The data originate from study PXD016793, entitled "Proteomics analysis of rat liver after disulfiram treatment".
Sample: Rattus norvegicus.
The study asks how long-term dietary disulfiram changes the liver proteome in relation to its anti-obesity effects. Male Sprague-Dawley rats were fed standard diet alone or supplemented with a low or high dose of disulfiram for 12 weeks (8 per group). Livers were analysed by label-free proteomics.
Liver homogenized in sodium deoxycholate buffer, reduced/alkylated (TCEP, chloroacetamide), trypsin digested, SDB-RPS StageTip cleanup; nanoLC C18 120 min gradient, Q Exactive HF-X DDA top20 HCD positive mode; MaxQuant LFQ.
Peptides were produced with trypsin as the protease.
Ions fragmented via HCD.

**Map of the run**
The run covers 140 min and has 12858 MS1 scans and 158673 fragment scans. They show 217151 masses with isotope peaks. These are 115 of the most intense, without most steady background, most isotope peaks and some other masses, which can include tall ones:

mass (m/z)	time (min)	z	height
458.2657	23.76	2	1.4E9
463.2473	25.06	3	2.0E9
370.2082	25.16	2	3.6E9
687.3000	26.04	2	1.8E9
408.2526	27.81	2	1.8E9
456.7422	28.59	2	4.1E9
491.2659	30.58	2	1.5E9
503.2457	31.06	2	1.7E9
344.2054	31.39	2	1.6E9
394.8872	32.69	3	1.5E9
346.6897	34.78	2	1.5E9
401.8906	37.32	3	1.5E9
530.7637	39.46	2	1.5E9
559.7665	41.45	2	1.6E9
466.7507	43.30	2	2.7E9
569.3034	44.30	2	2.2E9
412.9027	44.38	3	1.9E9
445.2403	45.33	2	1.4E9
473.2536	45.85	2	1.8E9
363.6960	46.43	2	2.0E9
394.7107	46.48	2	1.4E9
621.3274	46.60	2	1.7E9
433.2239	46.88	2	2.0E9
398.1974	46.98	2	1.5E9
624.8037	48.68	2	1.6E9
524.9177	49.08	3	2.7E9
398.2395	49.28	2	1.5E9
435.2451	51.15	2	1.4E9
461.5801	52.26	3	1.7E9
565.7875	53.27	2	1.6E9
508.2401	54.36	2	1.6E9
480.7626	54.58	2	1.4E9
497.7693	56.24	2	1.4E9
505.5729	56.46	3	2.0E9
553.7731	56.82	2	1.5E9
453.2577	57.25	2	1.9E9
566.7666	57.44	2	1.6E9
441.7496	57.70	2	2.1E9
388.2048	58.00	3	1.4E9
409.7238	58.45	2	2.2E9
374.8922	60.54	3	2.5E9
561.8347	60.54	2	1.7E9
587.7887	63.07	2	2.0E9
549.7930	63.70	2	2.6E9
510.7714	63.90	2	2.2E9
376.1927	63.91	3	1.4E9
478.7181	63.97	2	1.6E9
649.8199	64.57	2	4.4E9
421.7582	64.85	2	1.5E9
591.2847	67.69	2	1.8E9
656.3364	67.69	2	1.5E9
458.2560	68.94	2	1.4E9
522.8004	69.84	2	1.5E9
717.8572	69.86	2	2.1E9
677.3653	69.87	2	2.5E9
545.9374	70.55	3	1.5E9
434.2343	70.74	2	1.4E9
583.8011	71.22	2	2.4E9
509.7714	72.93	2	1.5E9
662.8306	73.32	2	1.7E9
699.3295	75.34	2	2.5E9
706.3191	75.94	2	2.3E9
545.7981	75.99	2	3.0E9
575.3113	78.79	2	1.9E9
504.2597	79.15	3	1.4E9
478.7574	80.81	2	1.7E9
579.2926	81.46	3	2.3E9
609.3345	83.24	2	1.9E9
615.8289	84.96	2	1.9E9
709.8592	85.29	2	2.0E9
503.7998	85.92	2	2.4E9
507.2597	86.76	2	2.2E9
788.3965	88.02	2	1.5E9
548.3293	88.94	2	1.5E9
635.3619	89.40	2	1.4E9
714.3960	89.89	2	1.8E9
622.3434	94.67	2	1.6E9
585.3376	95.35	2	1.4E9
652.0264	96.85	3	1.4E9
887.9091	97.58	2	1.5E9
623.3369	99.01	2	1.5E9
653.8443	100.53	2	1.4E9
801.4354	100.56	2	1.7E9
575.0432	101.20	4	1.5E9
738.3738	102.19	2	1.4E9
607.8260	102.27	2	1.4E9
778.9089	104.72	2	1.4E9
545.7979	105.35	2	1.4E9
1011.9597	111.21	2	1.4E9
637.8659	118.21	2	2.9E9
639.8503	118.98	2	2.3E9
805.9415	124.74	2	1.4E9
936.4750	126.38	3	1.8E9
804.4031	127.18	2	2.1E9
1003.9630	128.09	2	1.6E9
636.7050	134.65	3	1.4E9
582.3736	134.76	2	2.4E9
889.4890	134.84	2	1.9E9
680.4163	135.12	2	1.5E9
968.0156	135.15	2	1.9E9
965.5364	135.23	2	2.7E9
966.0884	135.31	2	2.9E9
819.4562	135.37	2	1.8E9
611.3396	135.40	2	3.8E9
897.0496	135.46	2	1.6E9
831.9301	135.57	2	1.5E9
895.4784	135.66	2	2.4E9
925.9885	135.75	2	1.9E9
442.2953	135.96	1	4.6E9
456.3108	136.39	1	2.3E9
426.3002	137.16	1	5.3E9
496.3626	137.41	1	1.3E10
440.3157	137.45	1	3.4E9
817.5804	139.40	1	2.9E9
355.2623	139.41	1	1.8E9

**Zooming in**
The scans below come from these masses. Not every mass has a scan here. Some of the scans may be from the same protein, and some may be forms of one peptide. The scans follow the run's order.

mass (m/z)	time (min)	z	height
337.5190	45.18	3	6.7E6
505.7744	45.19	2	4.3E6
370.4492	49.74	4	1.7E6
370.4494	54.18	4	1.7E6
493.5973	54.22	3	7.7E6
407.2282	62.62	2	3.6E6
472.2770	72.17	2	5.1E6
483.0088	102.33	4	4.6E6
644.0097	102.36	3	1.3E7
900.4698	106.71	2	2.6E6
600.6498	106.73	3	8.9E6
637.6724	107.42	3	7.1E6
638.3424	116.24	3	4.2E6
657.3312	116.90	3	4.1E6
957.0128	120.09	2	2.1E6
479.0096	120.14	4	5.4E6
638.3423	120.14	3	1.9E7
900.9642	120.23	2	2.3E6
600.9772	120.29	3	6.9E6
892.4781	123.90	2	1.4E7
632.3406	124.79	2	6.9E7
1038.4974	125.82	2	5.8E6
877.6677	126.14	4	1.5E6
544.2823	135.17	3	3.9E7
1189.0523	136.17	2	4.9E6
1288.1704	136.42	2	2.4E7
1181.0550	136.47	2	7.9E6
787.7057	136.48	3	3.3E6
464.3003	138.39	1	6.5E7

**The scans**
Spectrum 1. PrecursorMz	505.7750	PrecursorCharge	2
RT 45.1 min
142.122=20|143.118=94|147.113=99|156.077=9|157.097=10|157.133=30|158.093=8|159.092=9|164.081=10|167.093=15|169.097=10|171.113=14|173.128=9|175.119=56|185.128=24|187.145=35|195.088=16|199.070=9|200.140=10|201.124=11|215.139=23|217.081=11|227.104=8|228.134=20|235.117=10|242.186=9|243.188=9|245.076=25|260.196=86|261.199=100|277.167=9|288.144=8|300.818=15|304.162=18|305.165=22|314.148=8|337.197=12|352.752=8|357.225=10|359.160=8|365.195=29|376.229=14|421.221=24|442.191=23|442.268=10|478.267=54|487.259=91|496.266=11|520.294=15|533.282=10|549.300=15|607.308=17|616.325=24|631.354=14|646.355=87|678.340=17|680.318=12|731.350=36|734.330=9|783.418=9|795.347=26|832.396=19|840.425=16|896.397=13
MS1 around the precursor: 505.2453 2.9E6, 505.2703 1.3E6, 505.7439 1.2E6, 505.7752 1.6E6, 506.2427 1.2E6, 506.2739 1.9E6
Likeliest peptide: (+57.02)-IGHPAPSFK
Conf.: 0.85
Lower-ranked matches: none in contention
Source protein: Peroxiredoxin-1 (Prdx1, Q63716)
Peak annotations:
m/z 147.113: y(1)
m/z 143.118: a(1)
m/z 646.355: y(6)
m/z 478.267: y(4)
m/z 365.195: b(3)
m/z 228.134: b(2)
m/z 840.425: y(8)
m/z 549.300: y(5)
m/z 171.113: b(1)
m/z 337.197: a(3)
m/z 533.282: b(5)
m/z 200.140: a(2)
m/z 783.418: y(7)

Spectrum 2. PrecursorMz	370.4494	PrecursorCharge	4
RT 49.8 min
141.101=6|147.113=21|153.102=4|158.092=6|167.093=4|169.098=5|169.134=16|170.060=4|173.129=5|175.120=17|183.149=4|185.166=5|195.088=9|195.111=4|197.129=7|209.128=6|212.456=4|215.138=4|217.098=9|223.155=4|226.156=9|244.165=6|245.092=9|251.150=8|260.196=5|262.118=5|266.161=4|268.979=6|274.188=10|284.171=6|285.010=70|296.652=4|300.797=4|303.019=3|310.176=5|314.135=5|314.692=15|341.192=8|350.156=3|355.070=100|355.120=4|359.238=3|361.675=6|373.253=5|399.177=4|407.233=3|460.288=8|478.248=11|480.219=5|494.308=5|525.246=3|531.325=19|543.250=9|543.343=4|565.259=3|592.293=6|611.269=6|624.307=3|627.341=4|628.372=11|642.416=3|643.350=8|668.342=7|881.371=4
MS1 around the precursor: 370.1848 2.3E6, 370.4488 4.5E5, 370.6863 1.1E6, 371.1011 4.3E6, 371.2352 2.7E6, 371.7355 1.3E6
Likeliest peptide: KPPPDGHYVDVVR
Conf.: 0.90
Lower-ranked matches: none in contention
Source protein: Glutathione S-transferase alpha-4 (Gsta4, P14942)
Peak annotations:
m/z 175.120: y(1)
m/z 274.188: y(2)
m/z 226.156: b(2)
m/z 158.092: y(1)-NH3
m/z 209.128: b(2)-NH3
m/z 373.253: y(3)
m/z 153.102: b(3)-H2O^2

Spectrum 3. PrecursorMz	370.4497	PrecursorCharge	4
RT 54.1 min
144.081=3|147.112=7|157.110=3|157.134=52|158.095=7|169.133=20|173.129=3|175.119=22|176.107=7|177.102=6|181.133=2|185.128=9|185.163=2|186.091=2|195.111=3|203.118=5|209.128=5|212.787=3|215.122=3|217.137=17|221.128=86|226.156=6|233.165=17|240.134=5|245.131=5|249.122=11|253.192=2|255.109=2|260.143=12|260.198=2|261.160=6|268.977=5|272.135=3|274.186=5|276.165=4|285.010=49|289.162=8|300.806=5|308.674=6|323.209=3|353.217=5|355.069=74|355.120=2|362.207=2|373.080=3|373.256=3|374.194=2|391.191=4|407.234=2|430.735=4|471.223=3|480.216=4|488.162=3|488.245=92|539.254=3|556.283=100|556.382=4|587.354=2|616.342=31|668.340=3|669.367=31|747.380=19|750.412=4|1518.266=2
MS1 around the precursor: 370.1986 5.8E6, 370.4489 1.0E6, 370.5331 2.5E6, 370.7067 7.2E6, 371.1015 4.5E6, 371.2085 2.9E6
The same precursor as scan 2, but 4 min later. Recurring here: scan 2's b(2), y(1), y(2) and y(3).
Likeliest peptide: KPPPDGHYVDVVR
Conf.: 0.90
Lower-ranked matches: none in contention
Source protein: Glutathione S-transferase alpha-4 (Gsta4, P14942)
Peak annotations:
m/z 175.119: y(1)
m/z 158.095: y(1)-NH3
m/z 226.156: b(2)
m/z 274.186: y(2)
m/z 209.128: b(2)-NH3
m/z 750.412: y(6)
m/z 323.209: b(3)
m/z 373.256: y(3)
m/z 157.110: y(1)-H2O
m/z 587.354: y(5)

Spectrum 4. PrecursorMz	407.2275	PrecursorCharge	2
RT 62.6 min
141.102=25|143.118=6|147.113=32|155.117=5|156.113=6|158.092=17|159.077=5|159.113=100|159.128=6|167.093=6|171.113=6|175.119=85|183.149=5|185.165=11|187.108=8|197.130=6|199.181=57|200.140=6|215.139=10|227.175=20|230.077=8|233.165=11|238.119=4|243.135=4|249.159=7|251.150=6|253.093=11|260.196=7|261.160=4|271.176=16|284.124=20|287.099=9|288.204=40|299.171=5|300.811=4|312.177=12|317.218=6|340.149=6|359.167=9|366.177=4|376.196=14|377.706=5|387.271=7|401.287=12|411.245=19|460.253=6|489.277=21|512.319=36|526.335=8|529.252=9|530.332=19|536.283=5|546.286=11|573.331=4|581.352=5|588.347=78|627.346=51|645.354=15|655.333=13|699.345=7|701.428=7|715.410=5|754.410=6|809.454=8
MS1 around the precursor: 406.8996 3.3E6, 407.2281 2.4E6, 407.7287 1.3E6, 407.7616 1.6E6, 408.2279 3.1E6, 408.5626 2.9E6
Likeliest peptide: SVD(-18.01)EILR
Conf.: 0.85
Lower-ranked matches: none in contention
Source protein: Peroxiredoxin-1 (Prdx1, Q63716)
Peak annotations:
m/z 159.113: a(2)
m/z 175.119: y(1)
m/z 199.181: internal IL-CO
m/z 627.346: y(5)
m/z 288.204: y(2)
m/z 512.319: y(4)-H2O
m/z 284.124: b(3)
m/z 227.175: internal IL
m/z 530.332: y(4)
m/z 158.092: y(1)-NH3
m/z 271.176: y(2)-NH3
m/z 401.287: y(3)
m/z 215.139: internal EI-CO
m/z 187.108: b(2)
m/z 340.149: internal D(-18.01)EI
m/z 243.135: internal EI

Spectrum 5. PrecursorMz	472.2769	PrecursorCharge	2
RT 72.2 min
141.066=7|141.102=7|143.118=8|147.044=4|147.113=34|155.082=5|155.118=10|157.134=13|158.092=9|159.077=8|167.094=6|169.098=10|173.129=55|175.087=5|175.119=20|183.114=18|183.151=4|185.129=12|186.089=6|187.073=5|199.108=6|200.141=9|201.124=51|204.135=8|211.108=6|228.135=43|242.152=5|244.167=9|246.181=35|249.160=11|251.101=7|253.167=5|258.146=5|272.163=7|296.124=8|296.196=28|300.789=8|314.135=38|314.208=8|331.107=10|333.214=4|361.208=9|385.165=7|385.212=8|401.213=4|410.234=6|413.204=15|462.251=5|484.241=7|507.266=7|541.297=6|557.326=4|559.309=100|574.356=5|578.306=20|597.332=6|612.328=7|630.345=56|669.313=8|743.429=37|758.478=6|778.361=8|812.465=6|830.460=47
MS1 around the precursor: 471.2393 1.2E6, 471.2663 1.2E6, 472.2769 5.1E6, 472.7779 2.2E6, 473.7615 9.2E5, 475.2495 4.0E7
Likeliest peptide: LSLAPTDVK
Conf.: 0.99
Lower-ranked matches: none in contention
Source protein: Ataxin 2-like (Atxn2l, A0A8J8XYP8)
Peak annotations:
m/z 559.309: y(5)
m/z 630.345: y(6)
m/z 173.129: a(2)
m/z 201.124: b(2)
m/z 830.460: y(8)
m/z 314.135: internal PTD
m/z 743.429: y(7)
m/z 246.181: y(2)
m/z 147.113: y(1)
m/z 296.196: b(3)-H2O
m/z 183.114: b(2)-H2O
m/z 413.204: internal PTDV
m/z 157.134: internal LA-CO
m/z 185.129: internal LA
m/z 169.098: internal AP
m/z 361.208: y(3)
m/z 314.208: b(3)
m/z 296.124: internal PTD-H2O
m/z 141.102: internal AP-CO
m/z 272.163: internal SLA
m/z 199.108: internal PT
m/z 541.297: y(5)-H2O
m/z 462.251: y(4)

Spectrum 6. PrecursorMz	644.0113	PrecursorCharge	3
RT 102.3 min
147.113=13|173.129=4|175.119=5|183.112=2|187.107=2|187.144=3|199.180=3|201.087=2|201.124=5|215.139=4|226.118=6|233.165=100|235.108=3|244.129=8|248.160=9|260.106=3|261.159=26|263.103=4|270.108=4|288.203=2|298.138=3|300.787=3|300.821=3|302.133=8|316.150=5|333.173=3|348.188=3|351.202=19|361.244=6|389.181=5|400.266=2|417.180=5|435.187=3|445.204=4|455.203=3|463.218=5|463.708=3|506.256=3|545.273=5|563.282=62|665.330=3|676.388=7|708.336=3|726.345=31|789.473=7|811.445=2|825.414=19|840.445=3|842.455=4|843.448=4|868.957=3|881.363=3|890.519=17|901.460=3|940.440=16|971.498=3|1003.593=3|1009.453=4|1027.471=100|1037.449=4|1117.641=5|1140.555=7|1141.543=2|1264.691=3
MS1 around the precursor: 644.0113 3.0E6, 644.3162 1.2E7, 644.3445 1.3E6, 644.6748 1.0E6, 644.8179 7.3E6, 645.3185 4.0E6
Likeliest peptide: KN(+0.98)GGLGHM(+15.99)NITLLSDLTK picked at isotope +1
Conf.: 0.90
Lower-ranked matches: none in contention
Source protein: Thioredoxin-dependent peroxide reductase, mitochondrial (Prdx3, Q9Z0V6)
Peak annotations:
m/z 890.519: y(8)
m/z 147.113: y(1)
m/z 248.160: y(2)
m/z 244.129: b(2)
m/z 676.388: y(6)
m/z 1140.555: b(11)
m/z 789.473: y(7)
m/z 226.118: b(2)-H2O
m/z 361.244: y(3)
m/z 1117.641: y(10)
m/z 843.448: y(16)^2
m/z 665.330: b(7)
m/z 463.708: b(9)^2
m/z 1003.593: y(9)
m/z 333.173: b(7)^2
m/z 455.203: b(9)-NH3^2
m/z 1264.691: y(11)
m/z 811.445: y(16)-CH4SO^2

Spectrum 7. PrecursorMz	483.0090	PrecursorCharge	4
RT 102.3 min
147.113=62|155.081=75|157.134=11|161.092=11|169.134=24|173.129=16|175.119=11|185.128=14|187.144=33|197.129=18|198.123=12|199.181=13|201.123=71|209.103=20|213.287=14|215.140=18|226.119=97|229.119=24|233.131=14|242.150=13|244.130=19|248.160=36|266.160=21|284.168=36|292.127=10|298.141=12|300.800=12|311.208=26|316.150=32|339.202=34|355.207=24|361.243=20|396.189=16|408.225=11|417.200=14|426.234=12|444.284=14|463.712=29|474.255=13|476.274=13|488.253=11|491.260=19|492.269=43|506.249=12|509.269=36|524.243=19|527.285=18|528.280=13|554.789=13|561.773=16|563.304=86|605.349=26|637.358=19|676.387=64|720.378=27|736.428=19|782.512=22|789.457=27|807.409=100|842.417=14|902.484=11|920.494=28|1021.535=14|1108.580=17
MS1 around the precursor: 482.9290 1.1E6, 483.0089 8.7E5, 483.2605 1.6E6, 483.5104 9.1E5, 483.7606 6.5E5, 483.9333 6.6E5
Likeliest peptide: KN(+0.98)GGLGHM(+15.99)NITLLSDLTK
Conf.: 0.90
Lower-ranked matches: none in contention
Source protein: Thioredoxin-dependent peroxide reductase, mitochondrial (Prdx3, Q9Z0V6)
Peak annotations:
m/z 226.119: b(2)-H2O
m/z 563.304: y(5)
m/z 676.387: y(6)
m/z 147.113: y(1)
m/z 248.160: y(2)
m/z 316.150: internal LSD
m/z 463.712: b(9)^2
m/z 789.457: y(7)
m/z 361.243: y(3)
m/z 244.130: b(2)
m/z 561.773: b(11)-H2O^2
m/z 417.200: internal SDLT
m/z 528.280: b(6)
m/z 476.274: y(4)
m/z 298.141: internal LSD-H2O

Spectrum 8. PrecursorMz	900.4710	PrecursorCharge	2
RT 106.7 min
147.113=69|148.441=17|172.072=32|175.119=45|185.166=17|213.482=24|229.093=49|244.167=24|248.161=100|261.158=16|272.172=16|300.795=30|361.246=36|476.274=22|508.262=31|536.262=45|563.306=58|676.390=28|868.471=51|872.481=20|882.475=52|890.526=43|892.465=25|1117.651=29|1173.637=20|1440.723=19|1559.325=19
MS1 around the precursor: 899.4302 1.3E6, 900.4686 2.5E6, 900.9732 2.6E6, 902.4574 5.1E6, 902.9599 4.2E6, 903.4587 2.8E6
Compared with scan 7, the neutral mass is about 129.08 Da lighter. Shared peaks include scan 7's y(1), y(2), y(3), y(4), y(5) and y(6).
Likeliest peptide: NGGLGHM(+15.99)NITLLSDLTK
Conf.: 0.99
Lower-ranked matches: none in contention
Source protein: Thioredoxin-dependent peroxide reductase, mitochondrial (Prdx3, Q9Z0V6)
Peak annotations:
m/z 248.161: y(2)
m/z 147.113: y(1)
m/z 563.306: y(5)
m/z 868.471: precursor-CH4SO^2
m/z 229.093: b(3)
m/z 536.262: b(6)
m/z 890.526: y(8)
m/z 361.246: y(3)
m/z 172.072: b(2)
m/z 508.262: a(6)
m/z 1117.651: y(10)
m/z 676.390: y(6)
m/z 476.274: y(4)
m/z 1173.637: b(12)-CH4SO

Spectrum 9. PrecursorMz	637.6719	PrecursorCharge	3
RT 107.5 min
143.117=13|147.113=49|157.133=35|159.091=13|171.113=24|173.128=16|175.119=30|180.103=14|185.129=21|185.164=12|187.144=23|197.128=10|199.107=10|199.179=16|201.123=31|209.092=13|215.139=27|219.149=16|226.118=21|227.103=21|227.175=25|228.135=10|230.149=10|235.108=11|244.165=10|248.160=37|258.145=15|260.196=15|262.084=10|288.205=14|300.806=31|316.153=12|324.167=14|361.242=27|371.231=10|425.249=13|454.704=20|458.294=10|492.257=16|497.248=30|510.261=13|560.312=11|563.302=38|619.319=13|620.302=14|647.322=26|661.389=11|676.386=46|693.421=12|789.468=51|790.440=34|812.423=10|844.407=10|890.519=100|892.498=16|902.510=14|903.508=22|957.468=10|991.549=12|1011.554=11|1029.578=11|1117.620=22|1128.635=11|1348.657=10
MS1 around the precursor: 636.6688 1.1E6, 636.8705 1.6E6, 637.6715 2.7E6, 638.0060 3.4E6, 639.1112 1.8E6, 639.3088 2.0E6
Against scan 7, this peptide measures about 18.01 Da lighter. The peaks in common include that scan's y(1), y(2), y(3), y(5), y(6) and y(7). Moved by the same mass, divided by the ion's charge: scan 7's b(2) to 226.118, b(6) to 510.261, b(9)^2 to 454.704.
Likeliest peptide: KN(-17.03)GGLGHM(+15.99)NITLLSDLTK
Conf.: 0.70
Lower-ranked matches: none in contention
Source protein: Thioredoxin-dependent peroxide reductase, mitochondrial (Prdx3, Q9Z0V6), if the peptide is right
Peak annotations:
m/z 890.519: y(8)
m/z 789.468: y(7)
m/z 147.113: y(1)
m/z 676.386: y(6)
m/z 563.302: y(5)
m/z 248.160: y(2)
m/z 361.242: y(3)
m/z 647.322: b(7)
m/z 226.118: b(2)
m/z 454.704: b(9)^2
m/z 492.257: b(6)-H2O
m/z 324.167: b(7)^2
m/z 510.261: b(6)
m/z 209.092: b(2)-NH3
m/z 230.149: y(2)-H2O
m/z 844.407: b(9)-CH4SO
m/z 228.135: internal GGL

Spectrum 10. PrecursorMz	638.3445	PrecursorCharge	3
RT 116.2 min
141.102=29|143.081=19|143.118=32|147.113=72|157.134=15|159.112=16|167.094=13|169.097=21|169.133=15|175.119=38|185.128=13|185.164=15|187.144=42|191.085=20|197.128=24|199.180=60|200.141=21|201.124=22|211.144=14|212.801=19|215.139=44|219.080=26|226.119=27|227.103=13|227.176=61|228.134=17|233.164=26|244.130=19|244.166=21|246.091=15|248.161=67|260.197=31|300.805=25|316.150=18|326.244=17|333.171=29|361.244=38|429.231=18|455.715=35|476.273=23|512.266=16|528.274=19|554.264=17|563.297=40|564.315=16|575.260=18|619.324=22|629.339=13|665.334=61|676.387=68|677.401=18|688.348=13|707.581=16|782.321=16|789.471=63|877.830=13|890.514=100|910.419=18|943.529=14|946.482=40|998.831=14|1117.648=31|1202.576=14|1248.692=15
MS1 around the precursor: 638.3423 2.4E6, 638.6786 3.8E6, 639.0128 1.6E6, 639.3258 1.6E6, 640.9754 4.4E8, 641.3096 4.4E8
Compared with scan 7, this peptide measures about 16.00 Da lighter. The peaks in common include scan 7's b(6), y(1), y(2), y(3), y(4), y(5), y(6) and y(7). Moved by the same mass, divided by the ion's charge: scan 7's b(9)^2 to 455.715.
Likeliest peptide: KN(+0.98)GGLGHMNITLLSDLTK
Conf.: 0.95
Lower-ranked matches: none in contention
Source protein: Thioredoxin-dependent peroxide reductase, mitochondrial (Prdx3, Q9Z0V6)
Peak annotations:
m/z 890.514: y(8)
m/z 147.113: y(1)
m/z 676.387: y(6)
m/z 248.161: y(2)
m/z 789.471: y(7)
m/z 665.334: b(7)
m/z 227.176: internal LL
m/z 199.180: internal LL-CO
m/z 215.139: internal IT
m/z 187.144: internal IT-CO
m/z 563.297: y(5)
m/z 361.244: y(3)
m/z 455.715: b(9)^2
m/z 1117.648: y(10)
m/z 333.171: b(7)^2
m/z 226.119: b(2)-H2O
m/z 197.128: internal IT-H2O
m/z 476.273: y(4)
m/z 619.324: b(12)^2
m/z 201.124: internal LS
m/z 200.141: internal NI-CO
m/z 528.274: b(6)
m/z 244.130: b(2)
m/z 429.231: internal LLSD
m/z 910.419: b(9)
m/z 316.150: internal LSD
m/z 228.134: internal NI
m/z 554.264: b(11)-NH3^2
m/z 246.091: internal MN
m/z 1248.692: y(11)
m/z 227.103: b(2)-NH3

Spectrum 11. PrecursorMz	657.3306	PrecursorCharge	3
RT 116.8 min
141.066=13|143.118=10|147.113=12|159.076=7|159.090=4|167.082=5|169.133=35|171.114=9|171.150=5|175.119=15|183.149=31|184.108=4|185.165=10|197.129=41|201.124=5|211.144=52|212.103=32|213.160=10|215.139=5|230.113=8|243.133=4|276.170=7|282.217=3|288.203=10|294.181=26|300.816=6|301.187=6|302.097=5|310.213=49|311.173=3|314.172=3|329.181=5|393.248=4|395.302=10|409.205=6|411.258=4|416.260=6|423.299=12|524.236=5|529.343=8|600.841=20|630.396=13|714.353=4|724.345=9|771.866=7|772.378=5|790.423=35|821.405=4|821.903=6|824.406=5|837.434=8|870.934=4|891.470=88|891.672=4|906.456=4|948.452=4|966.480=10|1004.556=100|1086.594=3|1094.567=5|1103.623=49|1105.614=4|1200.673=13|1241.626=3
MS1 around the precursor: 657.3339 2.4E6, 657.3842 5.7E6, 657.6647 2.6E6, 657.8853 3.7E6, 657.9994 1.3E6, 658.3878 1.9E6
Likeliest peptide: GTAVVN(+0.98)GEFKELSLDDFK
Conf.: 0.99
Lower-ranked matches: none in contention
Source protein: Thioredoxin-dependent peroxide reductase, mitochondrial (Prdx3, Q9Z0V6)
Peak annotations:
m/z 212.103: b(3)-H2O
m/z 294.181: y(2)
m/z 141.066: b(2)-H2O
m/z 147.113: y(1)
m/z 966.480: y(8)
m/z 724.345: y(6)
m/z 837.434: y(7)
m/z 230.113: b(3)
m/z 159.076: b(2)
m/z 771.866: y(13)^2
m/z 276.170: y(2)-H2O
m/z 301.187: a(4)
m/z 409.205: y(3)
m/z 821.903: y(14)^2 M+1
m/z 772.378: b(15)-H2O^2
m/z 1094.567: y(9)
m/z 329.181: b(4)
m/z 302.097: internal N(+0.98)GE
m/z 524.236: y(4)
m/z 821.405: y(14)^2
m/z 714.353: y(12)^2
m/z 870.934: y(15)^2
m/z 906.456: y(16)^2
m/z 948.452: y(8)-H2O
m/z 314.172: internal VVN(+0.98)
m/z 1241.626: y(10)
m/z 311.173: b(4)-H2O

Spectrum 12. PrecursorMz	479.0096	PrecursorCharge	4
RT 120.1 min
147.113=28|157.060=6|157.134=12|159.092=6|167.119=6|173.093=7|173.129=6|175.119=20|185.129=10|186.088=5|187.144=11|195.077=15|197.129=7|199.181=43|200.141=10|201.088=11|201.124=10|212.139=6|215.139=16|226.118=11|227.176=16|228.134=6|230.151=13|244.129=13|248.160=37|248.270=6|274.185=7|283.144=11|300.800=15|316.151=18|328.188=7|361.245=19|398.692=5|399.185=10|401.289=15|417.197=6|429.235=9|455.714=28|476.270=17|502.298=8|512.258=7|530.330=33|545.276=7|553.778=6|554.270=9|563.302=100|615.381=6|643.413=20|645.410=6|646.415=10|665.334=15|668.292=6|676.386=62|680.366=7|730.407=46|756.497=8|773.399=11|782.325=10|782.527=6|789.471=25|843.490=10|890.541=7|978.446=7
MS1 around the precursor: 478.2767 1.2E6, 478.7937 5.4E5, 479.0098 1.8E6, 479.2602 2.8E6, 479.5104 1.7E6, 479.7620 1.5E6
Same neutral mass as scan 10, at another charge, but 4 min later. Shared peaks include that scan's b(9)^2, y(1), y(2), y(3), y(4), y(5), y(6) and y(7).
Likeliest peptide: KN(+0.98)GGLGHMNITLLSDLTK
Conf.: 0.95
Lower-ranked matches: none in contention
Source protein: Thioredoxin-dependent peroxide reductase, mitochondrial (Prdx3, Q9Z0V6)
Peak annotations:
m/z 563.302: y(5)
m/z 676.386: y(6)
m/z 199.181: internal LL-CO
m/z 248.160: y(2)
m/z 455.714: b(9)^2
m/z 147.113: y(1)
m/z 789.471: y(7)
m/z 361.245: y(3)
m/z 316.151: internal LSD
m/z 476.270: y(4)
m/z 215.139: internal IT
m/z 227.176: internal LL
m/z 665.334: b(7)
m/z 244.129: b(2)
m/z 230.151: y(2)-H2O
m/z 187.144: internal IT-CO
m/z 226.118: b(2)-H2O
m/z 201.124: internal LS
m/z 200.141: internal NI-CO
m/z 554.270: b(11)-NH3^2
m/z 429.235: internal LLSD
m/z 197.129: internal IT-H2O
m/z 512.258: b(10)^2
m/z 173.129: internal LS-CO
m/z 553.778: b(11)-H2O^2
m/z 417.197: internal SDLT
m/z 228.134: internal NI
m/z 398.692: b(8)^2

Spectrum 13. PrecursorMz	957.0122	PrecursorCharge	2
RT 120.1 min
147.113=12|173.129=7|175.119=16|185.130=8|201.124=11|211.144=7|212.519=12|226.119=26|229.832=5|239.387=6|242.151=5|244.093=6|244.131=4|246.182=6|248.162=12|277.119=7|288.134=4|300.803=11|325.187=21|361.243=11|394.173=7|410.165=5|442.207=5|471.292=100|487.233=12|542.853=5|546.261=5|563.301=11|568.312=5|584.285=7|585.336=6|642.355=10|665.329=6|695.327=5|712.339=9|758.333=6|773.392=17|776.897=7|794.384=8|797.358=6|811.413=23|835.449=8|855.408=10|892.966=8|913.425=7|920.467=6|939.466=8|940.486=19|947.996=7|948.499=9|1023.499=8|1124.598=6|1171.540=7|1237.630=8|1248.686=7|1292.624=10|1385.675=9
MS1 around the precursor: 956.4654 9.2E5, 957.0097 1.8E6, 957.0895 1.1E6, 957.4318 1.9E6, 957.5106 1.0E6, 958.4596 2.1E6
Same neutral mass as scan 12, at another charge and at about the same time. The peaks in common include that scan's b(2), b(7), y(1), y(2), y(3) and y(5).
Likeliest peptide: KN(+0.98)GGLGHMNITLLSDLTK
Conf.: 0.98
Lower-ranked matches: none in contention
Source protein: Thioredoxin-dependent peroxide reductase, mitochondrial (Prdx3, Q9Z0V6)
Peak annotations:
m/z 226.119: b(2)-H2O
m/z 147.113: y(1)
m/z 248.162: y(2)
m/z 563.301: y(5)
m/z 361.243: y(3)
m/z 948.499: precursor-NH3^2
m/z 892.966: y(17)^2
m/z 835.449: y(16)^2
m/z 1237.630: b(12)
m/z 1023.499: b(10)
m/z 776.897: b(15)^2
m/z 1248.686: y(11)
m/z 947.996: precursor-H2O^2
m/z 665.329: b(7)
m/z 244.131: b(2)

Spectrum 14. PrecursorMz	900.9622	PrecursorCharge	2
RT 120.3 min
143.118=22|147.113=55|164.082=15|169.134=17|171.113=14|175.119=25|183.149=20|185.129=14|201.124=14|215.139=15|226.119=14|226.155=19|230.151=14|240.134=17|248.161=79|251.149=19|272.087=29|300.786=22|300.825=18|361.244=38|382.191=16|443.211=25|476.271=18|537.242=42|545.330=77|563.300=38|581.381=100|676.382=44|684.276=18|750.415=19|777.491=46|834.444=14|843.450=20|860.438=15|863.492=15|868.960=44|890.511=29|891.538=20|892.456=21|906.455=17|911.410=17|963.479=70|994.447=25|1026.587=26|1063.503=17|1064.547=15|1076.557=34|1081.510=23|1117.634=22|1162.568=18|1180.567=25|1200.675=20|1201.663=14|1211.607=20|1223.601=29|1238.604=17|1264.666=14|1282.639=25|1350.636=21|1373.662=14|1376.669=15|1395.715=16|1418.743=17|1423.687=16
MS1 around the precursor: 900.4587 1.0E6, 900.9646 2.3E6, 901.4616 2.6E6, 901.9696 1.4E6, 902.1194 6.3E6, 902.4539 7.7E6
Against scan 8, this peptide measures about 0.98 Da heavier. The peaks in common include that scan's y(1), y(2), y(3), y(4), y(5), y(6), y(8) and y(10). Moved by the same mass: that scan's b(6) to 537.242.
Likeliest peptide: N(+0.98)GGLGHM(+15.99)NITLLSDLTK
Conf.: 0.98
Lower-ranked matches: none in contention
Source protein: Thioredoxin-dependent peroxide reductase, mitochondrial (Prdx3, Q9Z0V6)
Peak annotations:
m/z 248.161: y(2)
m/z 147.113: y(1)
m/z 868.960: precursor-CH4SO^2
m/z 676.382: y(6)
m/z 537.242: b(6)
m/z 563.300: y(5)
m/z 361.244: y(3)
m/z 890.511: y(8)
m/z 994.447: b(10)-H2O
m/z 1117.634: y(10)
m/z 892.456: precursor-NH3^2
m/z 1200.675: y(11)-CH4SO
m/z 843.450: y(16)^2
m/z 476.271: y(4)
m/z 684.276: b(7)
m/z 1238.604: b(12)
m/z 911.410: b(9)
m/z 1264.666: y(11)
m/z 834.444: y(16)-H2O^2
m/z 230.151: y(2)-H2O

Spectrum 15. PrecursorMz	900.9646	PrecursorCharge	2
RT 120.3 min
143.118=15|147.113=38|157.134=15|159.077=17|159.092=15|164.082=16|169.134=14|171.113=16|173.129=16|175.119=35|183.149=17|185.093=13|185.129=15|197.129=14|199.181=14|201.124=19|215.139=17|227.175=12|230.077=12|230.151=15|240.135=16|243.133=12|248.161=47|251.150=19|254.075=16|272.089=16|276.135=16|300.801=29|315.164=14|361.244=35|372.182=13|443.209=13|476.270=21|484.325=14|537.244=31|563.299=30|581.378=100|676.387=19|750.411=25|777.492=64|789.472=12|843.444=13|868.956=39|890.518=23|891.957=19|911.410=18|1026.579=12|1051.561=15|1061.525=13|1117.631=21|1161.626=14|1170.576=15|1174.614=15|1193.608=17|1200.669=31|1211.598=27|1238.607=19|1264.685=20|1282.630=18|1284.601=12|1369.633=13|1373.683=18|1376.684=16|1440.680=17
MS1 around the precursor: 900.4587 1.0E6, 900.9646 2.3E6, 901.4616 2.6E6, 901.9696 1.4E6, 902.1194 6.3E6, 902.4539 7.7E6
Same precursor as scan 14 and at about the same time. Recurring here: scan 14's y(3), y(4), y(5), y(6), y(8), y(10), y(11) and y(16)^2.
Likeliest peptide: N(+0.98)GGLGHM(+15.99)NITLLSDLTK
Conf.: 0.99
Lower-ranked matches: none in contention
Source protein: Thioredoxin-dependent peroxide reductase, mitochondrial (Prdx3, Q9Z0V6)
Peak annotations:
m/z 248.161: y(2)
m/z 868.956: precursor-CH4SO^2
m/z 147.113: y(1)
m/z 361.244: y(3)
m/z 537.244: b(6)
m/z 563.299: y(5)
m/z 890.518: y(8)
m/z 1117.631: y(10)
m/z 476.270: y(4)
m/z 1264.685: y(11)
m/z 676.387: y(6)
m/z 1238.607: b(12)
m/z 891.957: precursor-H2O^2
m/z 911.410: b(9)
m/z 1440.680: b(14)
m/z 1376.684: b(14)-CH4SO
m/z 230.151: y(2)-H2O
m/z 1174.614: b(12)-CH4SO
m/z 843.444: y(16)^2
m/z 230.077: b(3)
m/z 789.472: y(7)

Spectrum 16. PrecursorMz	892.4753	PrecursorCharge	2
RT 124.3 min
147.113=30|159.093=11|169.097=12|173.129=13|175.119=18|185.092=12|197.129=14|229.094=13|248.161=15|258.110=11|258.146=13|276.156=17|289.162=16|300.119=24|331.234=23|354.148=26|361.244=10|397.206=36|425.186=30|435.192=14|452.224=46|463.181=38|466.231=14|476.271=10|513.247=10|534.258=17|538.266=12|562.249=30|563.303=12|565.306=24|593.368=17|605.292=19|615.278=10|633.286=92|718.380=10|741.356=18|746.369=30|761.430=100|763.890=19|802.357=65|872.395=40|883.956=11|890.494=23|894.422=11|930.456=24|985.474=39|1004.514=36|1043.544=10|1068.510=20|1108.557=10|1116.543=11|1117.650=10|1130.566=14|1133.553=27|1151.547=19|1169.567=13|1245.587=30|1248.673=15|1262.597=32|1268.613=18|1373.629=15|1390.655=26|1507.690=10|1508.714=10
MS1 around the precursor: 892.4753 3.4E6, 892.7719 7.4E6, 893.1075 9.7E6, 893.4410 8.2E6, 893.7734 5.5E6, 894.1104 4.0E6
Relative to scan 8, the neutral mass is about 15.99 Da lighter. Shared peaks include scan 8's b(3), y(1), y(2), y(3), y(4), y(5) and y(10).
Likeliest peptide: NGGLGHMNITLLSDLTK
Conf.: 0.90
Lower-ranked matches: none in contention
Source protein: Thioredoxin-dependent peroxide reductase, mitochondrial (Prdx3, Q9Z0V6)
Peak annotations:
m/z 147.113: y(1)
m/z 248.161: y(2)
m/z 229.094: b(3)
m/z 563.303: y(5)
m/z 883.956: precursor-NH3^2
m/z 894.422: b(9)
m/z 361.244: y(3)
m/z 1108.557: b(11)
m/z 1117.650: y(10)
m/z 476.271: y(4)
Probable co-eluting peptide: IFHDLDMLTTVQEENEPVIYNR [z=3] - y(1) 175.119, y(2) 289.162, y(3) 452.224, b(4) 513.247, y(4) 565.306, b(6) 741.356, y(6) 761.430, b(7) 872.395, y(8) 1004.514, y(9) 1133.553, y(10) 1262.597, y(11) 1390.655

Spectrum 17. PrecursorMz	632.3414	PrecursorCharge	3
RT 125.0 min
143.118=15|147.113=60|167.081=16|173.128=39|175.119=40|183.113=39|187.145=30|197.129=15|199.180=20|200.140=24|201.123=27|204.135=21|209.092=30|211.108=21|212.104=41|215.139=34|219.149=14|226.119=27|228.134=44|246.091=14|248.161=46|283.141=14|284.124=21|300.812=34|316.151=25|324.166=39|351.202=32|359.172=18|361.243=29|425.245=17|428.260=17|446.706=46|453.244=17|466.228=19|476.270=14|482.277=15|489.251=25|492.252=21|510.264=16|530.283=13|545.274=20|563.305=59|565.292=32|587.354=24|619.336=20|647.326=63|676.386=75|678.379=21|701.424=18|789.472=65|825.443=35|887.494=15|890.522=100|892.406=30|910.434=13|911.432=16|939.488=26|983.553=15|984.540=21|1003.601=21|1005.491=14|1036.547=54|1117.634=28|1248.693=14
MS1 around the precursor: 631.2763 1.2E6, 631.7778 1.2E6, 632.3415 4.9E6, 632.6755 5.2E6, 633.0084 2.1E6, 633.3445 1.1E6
Against scan 12, the neutral mass is about 18.01 Da lighter. Recurring here: that scan's y(1), y(2), y(3), y(4), y(5), y(6) and y(7). Shifted by that mass, divided by the ion's charge: that scan's b(2) to 226.119, b(7) to 647.326, b(9)^2 to 446.706.
Likeliest peptide: KN(-17.03)GGLGHMNITLLSDLTK
Conf.: 0.70
Lower-ranked matches: none in contention
Source protein: Thioredoxin-dependent peroxide reductase, mitochondrial (Prdx3, Q9Z0V6), if the peptide is right
Peak annotations:
m/z 890.522: y(8)
m/z 676.386: y(6)
m/z 789.472: y(7)
m/z 647.326: b(7)
m/z 147.113: y(1)
m/z 563.305: y(5)
m/z 446.706: b(9)^2
m/z 248.161: y(2)
m/z 228.134: internal NI
m/z 183.113: internal LS-H2O
m/z 324.166: b(7)^2
m/z 173.128: internal LS-CO
m/z 215.139: internal IT
m/z 187.145: internal IT-CO
m/z 892.406: b(9)
m/z 209.092: b(2)-NH3
m/z 361.243: y(3)
m/z 1117.634: y(10)
m/z 226.119: b(2)
m/z 201.123: internal LS
m/z 316.151: internal LSD
m/z 200.140: internal NI-CO
m/z 492.252: b(6)-H2O
m/z 1003.601: y(9)
m/z 359.172: internal MNI
m/z 453.244: b(5)
m/z 510.264: b(6)
m/z 197.129: internal IT-H2O
m/z 476.270: y(4)
m/z 1005.491: b(10)
m/z 1248.693: y(11)
m/z 246.091: internal MN
m/z 283.141: b(3)

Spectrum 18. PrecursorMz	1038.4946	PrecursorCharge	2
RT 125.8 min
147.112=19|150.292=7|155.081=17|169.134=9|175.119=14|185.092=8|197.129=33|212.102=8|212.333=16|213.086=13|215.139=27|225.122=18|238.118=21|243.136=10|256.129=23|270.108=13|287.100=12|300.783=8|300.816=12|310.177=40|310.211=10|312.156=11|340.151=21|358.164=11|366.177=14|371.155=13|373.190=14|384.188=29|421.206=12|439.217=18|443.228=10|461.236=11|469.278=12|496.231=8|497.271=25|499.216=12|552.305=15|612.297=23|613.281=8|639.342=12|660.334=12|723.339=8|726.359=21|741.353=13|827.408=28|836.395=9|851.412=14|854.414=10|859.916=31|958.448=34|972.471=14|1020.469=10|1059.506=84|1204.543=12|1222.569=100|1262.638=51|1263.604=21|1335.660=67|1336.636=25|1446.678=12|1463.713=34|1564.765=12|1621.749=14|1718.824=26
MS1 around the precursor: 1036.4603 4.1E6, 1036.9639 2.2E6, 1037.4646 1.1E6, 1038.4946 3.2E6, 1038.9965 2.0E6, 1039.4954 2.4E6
Likeliest peptide: EIDPGTQLYTMTSSLEYK
Conf.: 0.99
Lower-ranked matches: none in contention
Source protein: CD166 antigen (Alcam, O35112)
Peak annotations:
m/z 1222.569: y(10)
m/z 1059.506: y(9)
m/z 1335.660: y(11)
m/z 310.177: y(2)
m/z 1463.713: y(12)
m/z 958.448: y(8)
m/z 859.916: y(15)^2
m/z 384.188: internal PGTQ
m/z 827.408: y(7)
m/z 215.139: a(2)
m/z 1718.824: y(15)
m/z 497.271: internal PGTQL
m/z 256.129: internal PGT
m/z 238.118: internal PGT-H2O
m/z 726.359: y(6)
m/z 340.151: b(3)-H2O
m/z 147.112: y(1)
m/z 225.122: b(2)-H2O
m/z 439.217: y(3)
m/z 155.081: internal PG
m/z 552.305: y(4)
m/z 1621.749: y(14)
m/z 851.412: y(15)-NH3^2
m/z 741.353: b(7)
m/z 270.108: internal DPG
m/z 213.086: internal DP
m/z 371.155: internal DPGT
m/z 1446.678: y(12)-NH3
m/z 639.342: y(5)
m/z 421.206: y(3)-H2O
m/z 1564.765: y(13)
m/z 660.334: internal PGTQLY
m/z 1204.543: y(10)-H2O
m/z 358.164: b(3)
m/z 854.414: b(8)
m/z 243.136: b(2)
m/z 723.339: b(7)-H2O
m/z 613.281: b(6)
m/z 185.092: internal DP-CO

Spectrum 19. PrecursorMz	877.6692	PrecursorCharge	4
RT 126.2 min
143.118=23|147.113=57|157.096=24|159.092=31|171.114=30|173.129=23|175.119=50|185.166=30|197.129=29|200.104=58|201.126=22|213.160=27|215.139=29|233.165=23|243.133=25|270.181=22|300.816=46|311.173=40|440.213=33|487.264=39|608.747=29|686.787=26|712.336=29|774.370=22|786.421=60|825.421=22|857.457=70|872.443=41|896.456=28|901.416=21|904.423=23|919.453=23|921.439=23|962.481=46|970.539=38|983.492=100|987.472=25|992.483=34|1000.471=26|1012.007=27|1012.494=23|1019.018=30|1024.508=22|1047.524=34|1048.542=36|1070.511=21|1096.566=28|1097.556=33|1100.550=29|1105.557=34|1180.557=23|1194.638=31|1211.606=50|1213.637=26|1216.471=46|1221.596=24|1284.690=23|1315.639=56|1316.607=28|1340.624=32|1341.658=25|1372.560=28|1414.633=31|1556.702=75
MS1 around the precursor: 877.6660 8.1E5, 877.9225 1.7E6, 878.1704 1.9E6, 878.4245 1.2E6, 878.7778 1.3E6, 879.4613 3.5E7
Likeliest peptide: ANEFHDVNC(+57.02)EVVAVSVDSH(+57.02)FSHLAWINTPR
Conf.: 0.35
Lower-ranked matches: none in contention
Source protein: Thioredoxin-dependent peroxide reductase, mitochondrial (Prdx3, Q9Z0V6), if the peptide is right
Peak annotations:
m/z 857.457: y(7)
m/z 786.421: y(6)
m/z 175.119: y(1)
m/z 1216.471: b(10)
m/z 962.481: y(16)^2
m/z 487.264: y(4)
m/z 970.539: y(8)
m/z 1047.524: y(18)^2
m/z 159.092: W immonium
m/z 1414.633: b(12)
m/z 1194.638: y(10)
m/z 608.747: b(10)^2
m/z 1012.007: y(17)^2
m/z 270.181: internal VVA

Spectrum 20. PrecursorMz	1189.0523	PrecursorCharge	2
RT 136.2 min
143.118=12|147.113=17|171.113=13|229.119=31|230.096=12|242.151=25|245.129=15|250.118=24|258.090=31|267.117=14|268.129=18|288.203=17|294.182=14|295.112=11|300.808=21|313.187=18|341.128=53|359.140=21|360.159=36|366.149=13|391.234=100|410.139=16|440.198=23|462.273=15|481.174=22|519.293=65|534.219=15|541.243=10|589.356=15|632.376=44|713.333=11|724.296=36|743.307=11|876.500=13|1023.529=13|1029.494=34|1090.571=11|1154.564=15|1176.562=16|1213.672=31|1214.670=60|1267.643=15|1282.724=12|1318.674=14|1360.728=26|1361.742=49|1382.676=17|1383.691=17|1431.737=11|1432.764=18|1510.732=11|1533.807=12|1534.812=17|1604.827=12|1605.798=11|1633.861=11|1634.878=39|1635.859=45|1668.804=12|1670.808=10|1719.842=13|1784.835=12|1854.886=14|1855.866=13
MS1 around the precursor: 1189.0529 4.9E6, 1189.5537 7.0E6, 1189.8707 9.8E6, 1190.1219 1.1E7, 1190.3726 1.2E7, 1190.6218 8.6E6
Likeliest peptide: IDMYADGTQDLMM(+15.99)MIIGAPFK
Conf.: 0.90
Lower-ranked matches: IDMYADGTQDLMMM(+15.99)IIGAPFK (confidence 0.05)
The doubt is over which residue is modified.
Source protein: Glutathione S-transferase alpha-4 (Gsta4, P14942)
Peak annotations, taking the likeliest candidate:
m/z 391.234: y(3)
m/z 519.293: y(5)
m/z 632.376: y(6)
m/z 360.159: b(3)
m/z 229.119: b(2)
m/z 242.151: internal IGA
m/z 481.174: internal DMYA
m/z 1383.691: y(12) M+1
m/z 1382.676: y(12)
m/z 147.113: y(1)
m/z 410.139: internal DMY
m/z 1267.643: y(11)
m/z 462.273: y(4)
m/z 1154.564: y(10)
m/z 1854.886: y(17)
m/z 294.182: y(2)
m/z 366.149: internal MYA
m/z 876.500: y(8)
m/z 1023.529: y(9)
m/z 1719.842: y(16)-CH4SO
m/z 1668.804: y(15)
m/z 1604.827: y(15)-CH4SO
m/z 1510.732: y(13)

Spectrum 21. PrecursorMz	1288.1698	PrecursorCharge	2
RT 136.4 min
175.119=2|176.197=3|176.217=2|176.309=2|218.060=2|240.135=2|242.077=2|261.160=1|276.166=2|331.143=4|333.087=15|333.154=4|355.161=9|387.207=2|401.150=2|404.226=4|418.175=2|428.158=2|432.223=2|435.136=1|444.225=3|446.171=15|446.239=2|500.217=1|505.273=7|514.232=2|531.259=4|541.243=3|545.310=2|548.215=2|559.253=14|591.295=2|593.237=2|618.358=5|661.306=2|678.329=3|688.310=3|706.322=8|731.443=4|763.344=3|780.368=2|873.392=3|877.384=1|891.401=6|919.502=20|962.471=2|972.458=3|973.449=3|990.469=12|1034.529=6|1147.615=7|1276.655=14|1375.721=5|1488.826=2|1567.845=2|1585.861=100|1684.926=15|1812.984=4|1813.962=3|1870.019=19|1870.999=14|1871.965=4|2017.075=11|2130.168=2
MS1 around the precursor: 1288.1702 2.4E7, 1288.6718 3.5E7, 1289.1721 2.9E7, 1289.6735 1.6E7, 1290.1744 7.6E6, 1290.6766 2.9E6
Likeliest peptide: DGC(+57.02)LLFGQVPLVEIDGMLLTQTR
Conf.: 0.99
Lower-ranked matches: none in contention
Source protein: Glutathione S-transferase alpha-4 (Gsta4, P14942)
Peak annotations:
m/z 1585.861: y(14)
m/z 919.502: y(8)
m/z 1870.019: y(17)
m/z 333.087: b(3)
m/z 1684.926: y(15)
m/z 446.171: b(4)
m/z 1276.655: y(11)
m/z 559.253: b(5)
m/z 990.469: b(9)
m/z 2017.075: y(18)
m/z 706.322: b(6)
m/z 505.273: y(4)
m/z 1147.615: y(10)
m/z 891.401: b(8)
m/z 1034.529: y(9)
m/z 1375.721: y(12)
m/z 618.358: y(5)
m/z 1812.984: y(16)
m/z 331.143: internal GC(+57.02)L
m/z 333.154: internal FGQ
m/z 404.226: y(3)
m/z 531.259: a(5)
m/z 731.443: y(6)
m/z 678.329: a(6)
m/z 972.458: b(9)-H2O
m/z 541.243: b(5)-H2O
m/z 763.344: b(7)
m/z 688.310: b(6)-H2O
m/z 973.449: b(9)-NH3
m/z 444.225: internal GC(+57.02)LL
m/z 873.392: b(8)-H2O
m/z 1567.845: y(14)-H2O
m/z 432.223: internal FGQV
m/z 962.471: a(9)
m/z 418.175: a(4)
m/z 2130.168: y(19)
m/z 428.158: b(4)-H2O
m/z 175.119: y(1)
m/z 276.166: y(2)
m/z 1488.826: y(13)
m/z 446.239: internal LFGQ
m/z 387.207: internal C(+57.02)LL
m/z 218.060: internal GC(+57.02)
m/z 261.160: internal LF

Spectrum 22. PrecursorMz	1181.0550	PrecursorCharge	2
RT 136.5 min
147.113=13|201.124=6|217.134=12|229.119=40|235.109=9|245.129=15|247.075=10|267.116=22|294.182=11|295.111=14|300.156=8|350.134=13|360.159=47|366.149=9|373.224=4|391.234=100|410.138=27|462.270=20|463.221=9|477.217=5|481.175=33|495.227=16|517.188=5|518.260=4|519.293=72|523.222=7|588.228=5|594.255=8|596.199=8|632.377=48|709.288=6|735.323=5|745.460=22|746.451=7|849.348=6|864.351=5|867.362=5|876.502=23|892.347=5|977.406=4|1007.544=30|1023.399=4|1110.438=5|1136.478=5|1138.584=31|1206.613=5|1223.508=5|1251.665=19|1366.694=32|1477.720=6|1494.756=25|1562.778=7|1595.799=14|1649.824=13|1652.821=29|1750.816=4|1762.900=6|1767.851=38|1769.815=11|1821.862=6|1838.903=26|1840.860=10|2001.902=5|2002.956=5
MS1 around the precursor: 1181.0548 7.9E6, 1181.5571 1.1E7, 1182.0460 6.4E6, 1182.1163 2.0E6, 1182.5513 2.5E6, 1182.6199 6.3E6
Relative to scan 20, this peptide measures about 15.99 Da lighter. The peaks in common include that scan's b(3), y(1), y(2), y(3), y(4), y(5), y(6) and y(8). Shifted by that mass: scan 20's y(9) to 1007.544, y(10) to 1138.584, y(11) to 1251.665, y(12) to 1366.694, y(13) to 1494.756.
Likeliest peptide: IDMYADGTQDLMMMIIGAPFK
Conf.: 0.99
Lower-ranked matches: none in contention
Source protein: Glutathione S-transferase alpha-4 (Gsta4, P14942)
Peak annotations:
m/z 391.234: y(3)
m/z 519.293: y(5)
m/z 632.377: y(6)
m/z 360.159: b(3)
m/z 229.119: b(2)
m/z 1767.851: y(16)
m/z 481.175: internal DMYA
m/z 1366.694: y(12)
m/z 1138.584: y(10)
m/z 1007.544: y(9)
m/z 1652.821: y(15)
m/z 410.138: internal DMY
m/z 1494.756: y(13)
m/z 876.502: y(8)
m/z 267.116: internal MY-CO
m/z 745.460: y(7)
m/z 462.270: y(4)
m/z 1251.665: y(11)
m/z 495.227: a(4)
m/z 245.129: internal PF
m/z 295.111: internal MY
m/z 1595.799: y(14)
m/z 350.134: internal YAD
m/z 147.113: y(1)
m/z 217.134: internal PF-CO
m/z 294.182: y(2)
m/z 247.075: internal DM
m/z 366.149: internal MYA
m/z 235.109: internal YA
m/z 594.255: b(5)
m/z 523.222: b(4)
m/z 849.348: b(8)-H2O
m/z 709.288: b(6)
m/z 1477.720: y(13)-NH3
m/z 1821.862: y(17)-NH3
m/z 201.124: a(2)
m/z 1110.438: b(10)
m/z 867.362: b(8)
m/z 373.224: y(3)-H2O
m/z 977.406: b(9)-H2O
m/z 1750.816: y(16)-NH3

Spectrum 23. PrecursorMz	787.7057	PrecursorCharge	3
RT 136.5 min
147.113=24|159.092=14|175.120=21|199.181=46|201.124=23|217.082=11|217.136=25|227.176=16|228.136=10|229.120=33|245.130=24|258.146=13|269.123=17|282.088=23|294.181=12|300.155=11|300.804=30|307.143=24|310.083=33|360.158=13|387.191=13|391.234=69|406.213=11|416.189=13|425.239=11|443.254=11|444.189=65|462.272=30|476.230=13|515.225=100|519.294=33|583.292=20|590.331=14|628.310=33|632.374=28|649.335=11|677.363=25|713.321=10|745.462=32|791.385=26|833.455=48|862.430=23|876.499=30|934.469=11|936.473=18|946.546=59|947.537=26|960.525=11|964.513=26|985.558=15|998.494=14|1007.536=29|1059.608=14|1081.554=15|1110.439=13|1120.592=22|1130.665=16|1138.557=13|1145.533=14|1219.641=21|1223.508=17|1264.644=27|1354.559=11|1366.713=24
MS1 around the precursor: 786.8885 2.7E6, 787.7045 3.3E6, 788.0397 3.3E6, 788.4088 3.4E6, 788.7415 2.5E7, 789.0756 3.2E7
The same neutral mass as scan 22, in a different charge state and at about the same time. Shared peaks include that scan's y(3), y(4), y(5), y(6), y(7), y(8), y(9) and y(12).
Likeliest peptide: IDMYADGTQDLMMMIIGAPFK
Conf.: 0.99
Lower-ranked matches: none in contention
Source protein: Glutathione S-transferase alpha-4 (Gsta4, P14942)
Peak annotations:
m/z 391.234: y(3)
m/z 519.294: y(5)
m/z 229.120: b(2)
m/z 745.462: y(7)
m/z 876.499: y(8)
m/z 462.272: y(4)
m/z 1007.536: y(9)
m/z 632.374: y(6)
m/z 1366.713: y(12)
m/z 147.113: y(1)
m/z 201.124: a(2)
m/z 1223.508: b(11)
m/z 360.158: b(3)
m/z 1110.439: b(10)
m/z 294.181: y(2)
m/z 1354.559: b(12)

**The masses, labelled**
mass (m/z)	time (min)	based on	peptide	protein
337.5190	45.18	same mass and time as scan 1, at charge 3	(+57.02)-IGHPAPSFK	Prdx1
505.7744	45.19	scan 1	(+57.02)-IGHPAPSFK	Prdx1
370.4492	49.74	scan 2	KPPPDGHYVDVVR	Gsta4
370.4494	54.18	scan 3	KPPPDGHYVDVVR	Gsta4
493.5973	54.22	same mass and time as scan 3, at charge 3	KPPPDGHYVDVVR	Gsta4
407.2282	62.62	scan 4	SVD(-18.01)EILR	Prdx1
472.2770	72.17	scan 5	LSLAPTDVK	Atxn2l
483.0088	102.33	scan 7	KN(+0.98)GGLGHM(+15.99)NITLLSDLTK	Prdx3
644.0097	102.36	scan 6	KN(+0.98)GGLGHM(+15.99)NITLLSDLTK picked at isotope +1	Prdx3
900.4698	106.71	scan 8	NGGLGHM(+15.99)NITLLSDLTK	Prdx3
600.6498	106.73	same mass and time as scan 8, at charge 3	NGGLGHM(+15.99)NITLLSDLTK	Prdx3
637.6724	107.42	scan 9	KN(-17.03)GGLGHM(+15.99)NITLLSDLTK (uncertain)	Prdx3, if the peptide is right
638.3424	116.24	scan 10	KN(+0.98)GGLGHMNITLLSDLTK	Prdx3
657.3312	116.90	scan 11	GTAVVN(+0.98)GEFKELSLDDFK	Prdx3
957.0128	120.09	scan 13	KN(+0.98)GGLGHMNITLLSDLTK	Prdx3
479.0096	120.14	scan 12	KN(+0.98)GGLGHMNITLLSDLTK	Prdx3
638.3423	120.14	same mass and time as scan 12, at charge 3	KN(+0.98)GGLGHMNITLLSDLTK	Prdx3
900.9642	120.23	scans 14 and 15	N(+0.98)GGLGHM(+15.99)NITLLSDLTK	Prdx3
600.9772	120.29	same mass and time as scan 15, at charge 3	N(+0.98)GGLGHM(+15.99)NITLLSDLTK	Prdx3
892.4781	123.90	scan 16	NGGLGHMNITLLSDLTK	Prdx3
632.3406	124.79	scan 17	KN(-17.03)GGLGHMNITLLSDLTK (uncertain)	Prdx3, if the peptide is right
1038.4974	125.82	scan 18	EIDPGTQLYTMTSSLEYK	Alcam
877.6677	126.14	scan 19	ANEFHDVNC(+57.02)EVVAVSVDSH(+57.02)FSHLAWINTPR (only a guess)	Prdx3, if the peptide is right
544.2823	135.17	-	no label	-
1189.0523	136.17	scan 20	IDMYADGTQDLMM(+15.99)MIIGAPFK (site uncertain)	Gsta4
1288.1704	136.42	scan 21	DGC(+57.02)LLFGQVPLVEIDGMLLTQTR	Gsta4
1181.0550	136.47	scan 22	IDMYADGTQDLMMMIIGAPFK	Gsta4
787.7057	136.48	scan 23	IDMYADGTQDLMMMIIGAPFK	Gsta4
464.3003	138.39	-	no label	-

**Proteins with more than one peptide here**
- Scans 1 and 4: 2 peptides of Peroxiredoxin-1 (Prdx1, Q63716). These scans cover residues 8-16 and 152-158 of its 199 residues.
- Scans 2, 3, 20, 21, 22 and 23: 3 peptides of Glutathione S-transferase alpha-4 (Gsta4, P14942). These scans cover residues 47-69, 92-112 and 205-217 of its 222 residues.
- Scans 6, 7, 8, 10, 11, 12, 13, 14, 15 and 16: 3 peptides of Thioredoxin-dependent peroxide reductase, mitochondrial (Prdx3, Q9Z0V6). These scans cover residues 75-92 and 150-167 of its 257 residues. Scans 9, 17 and 19 may belong here too.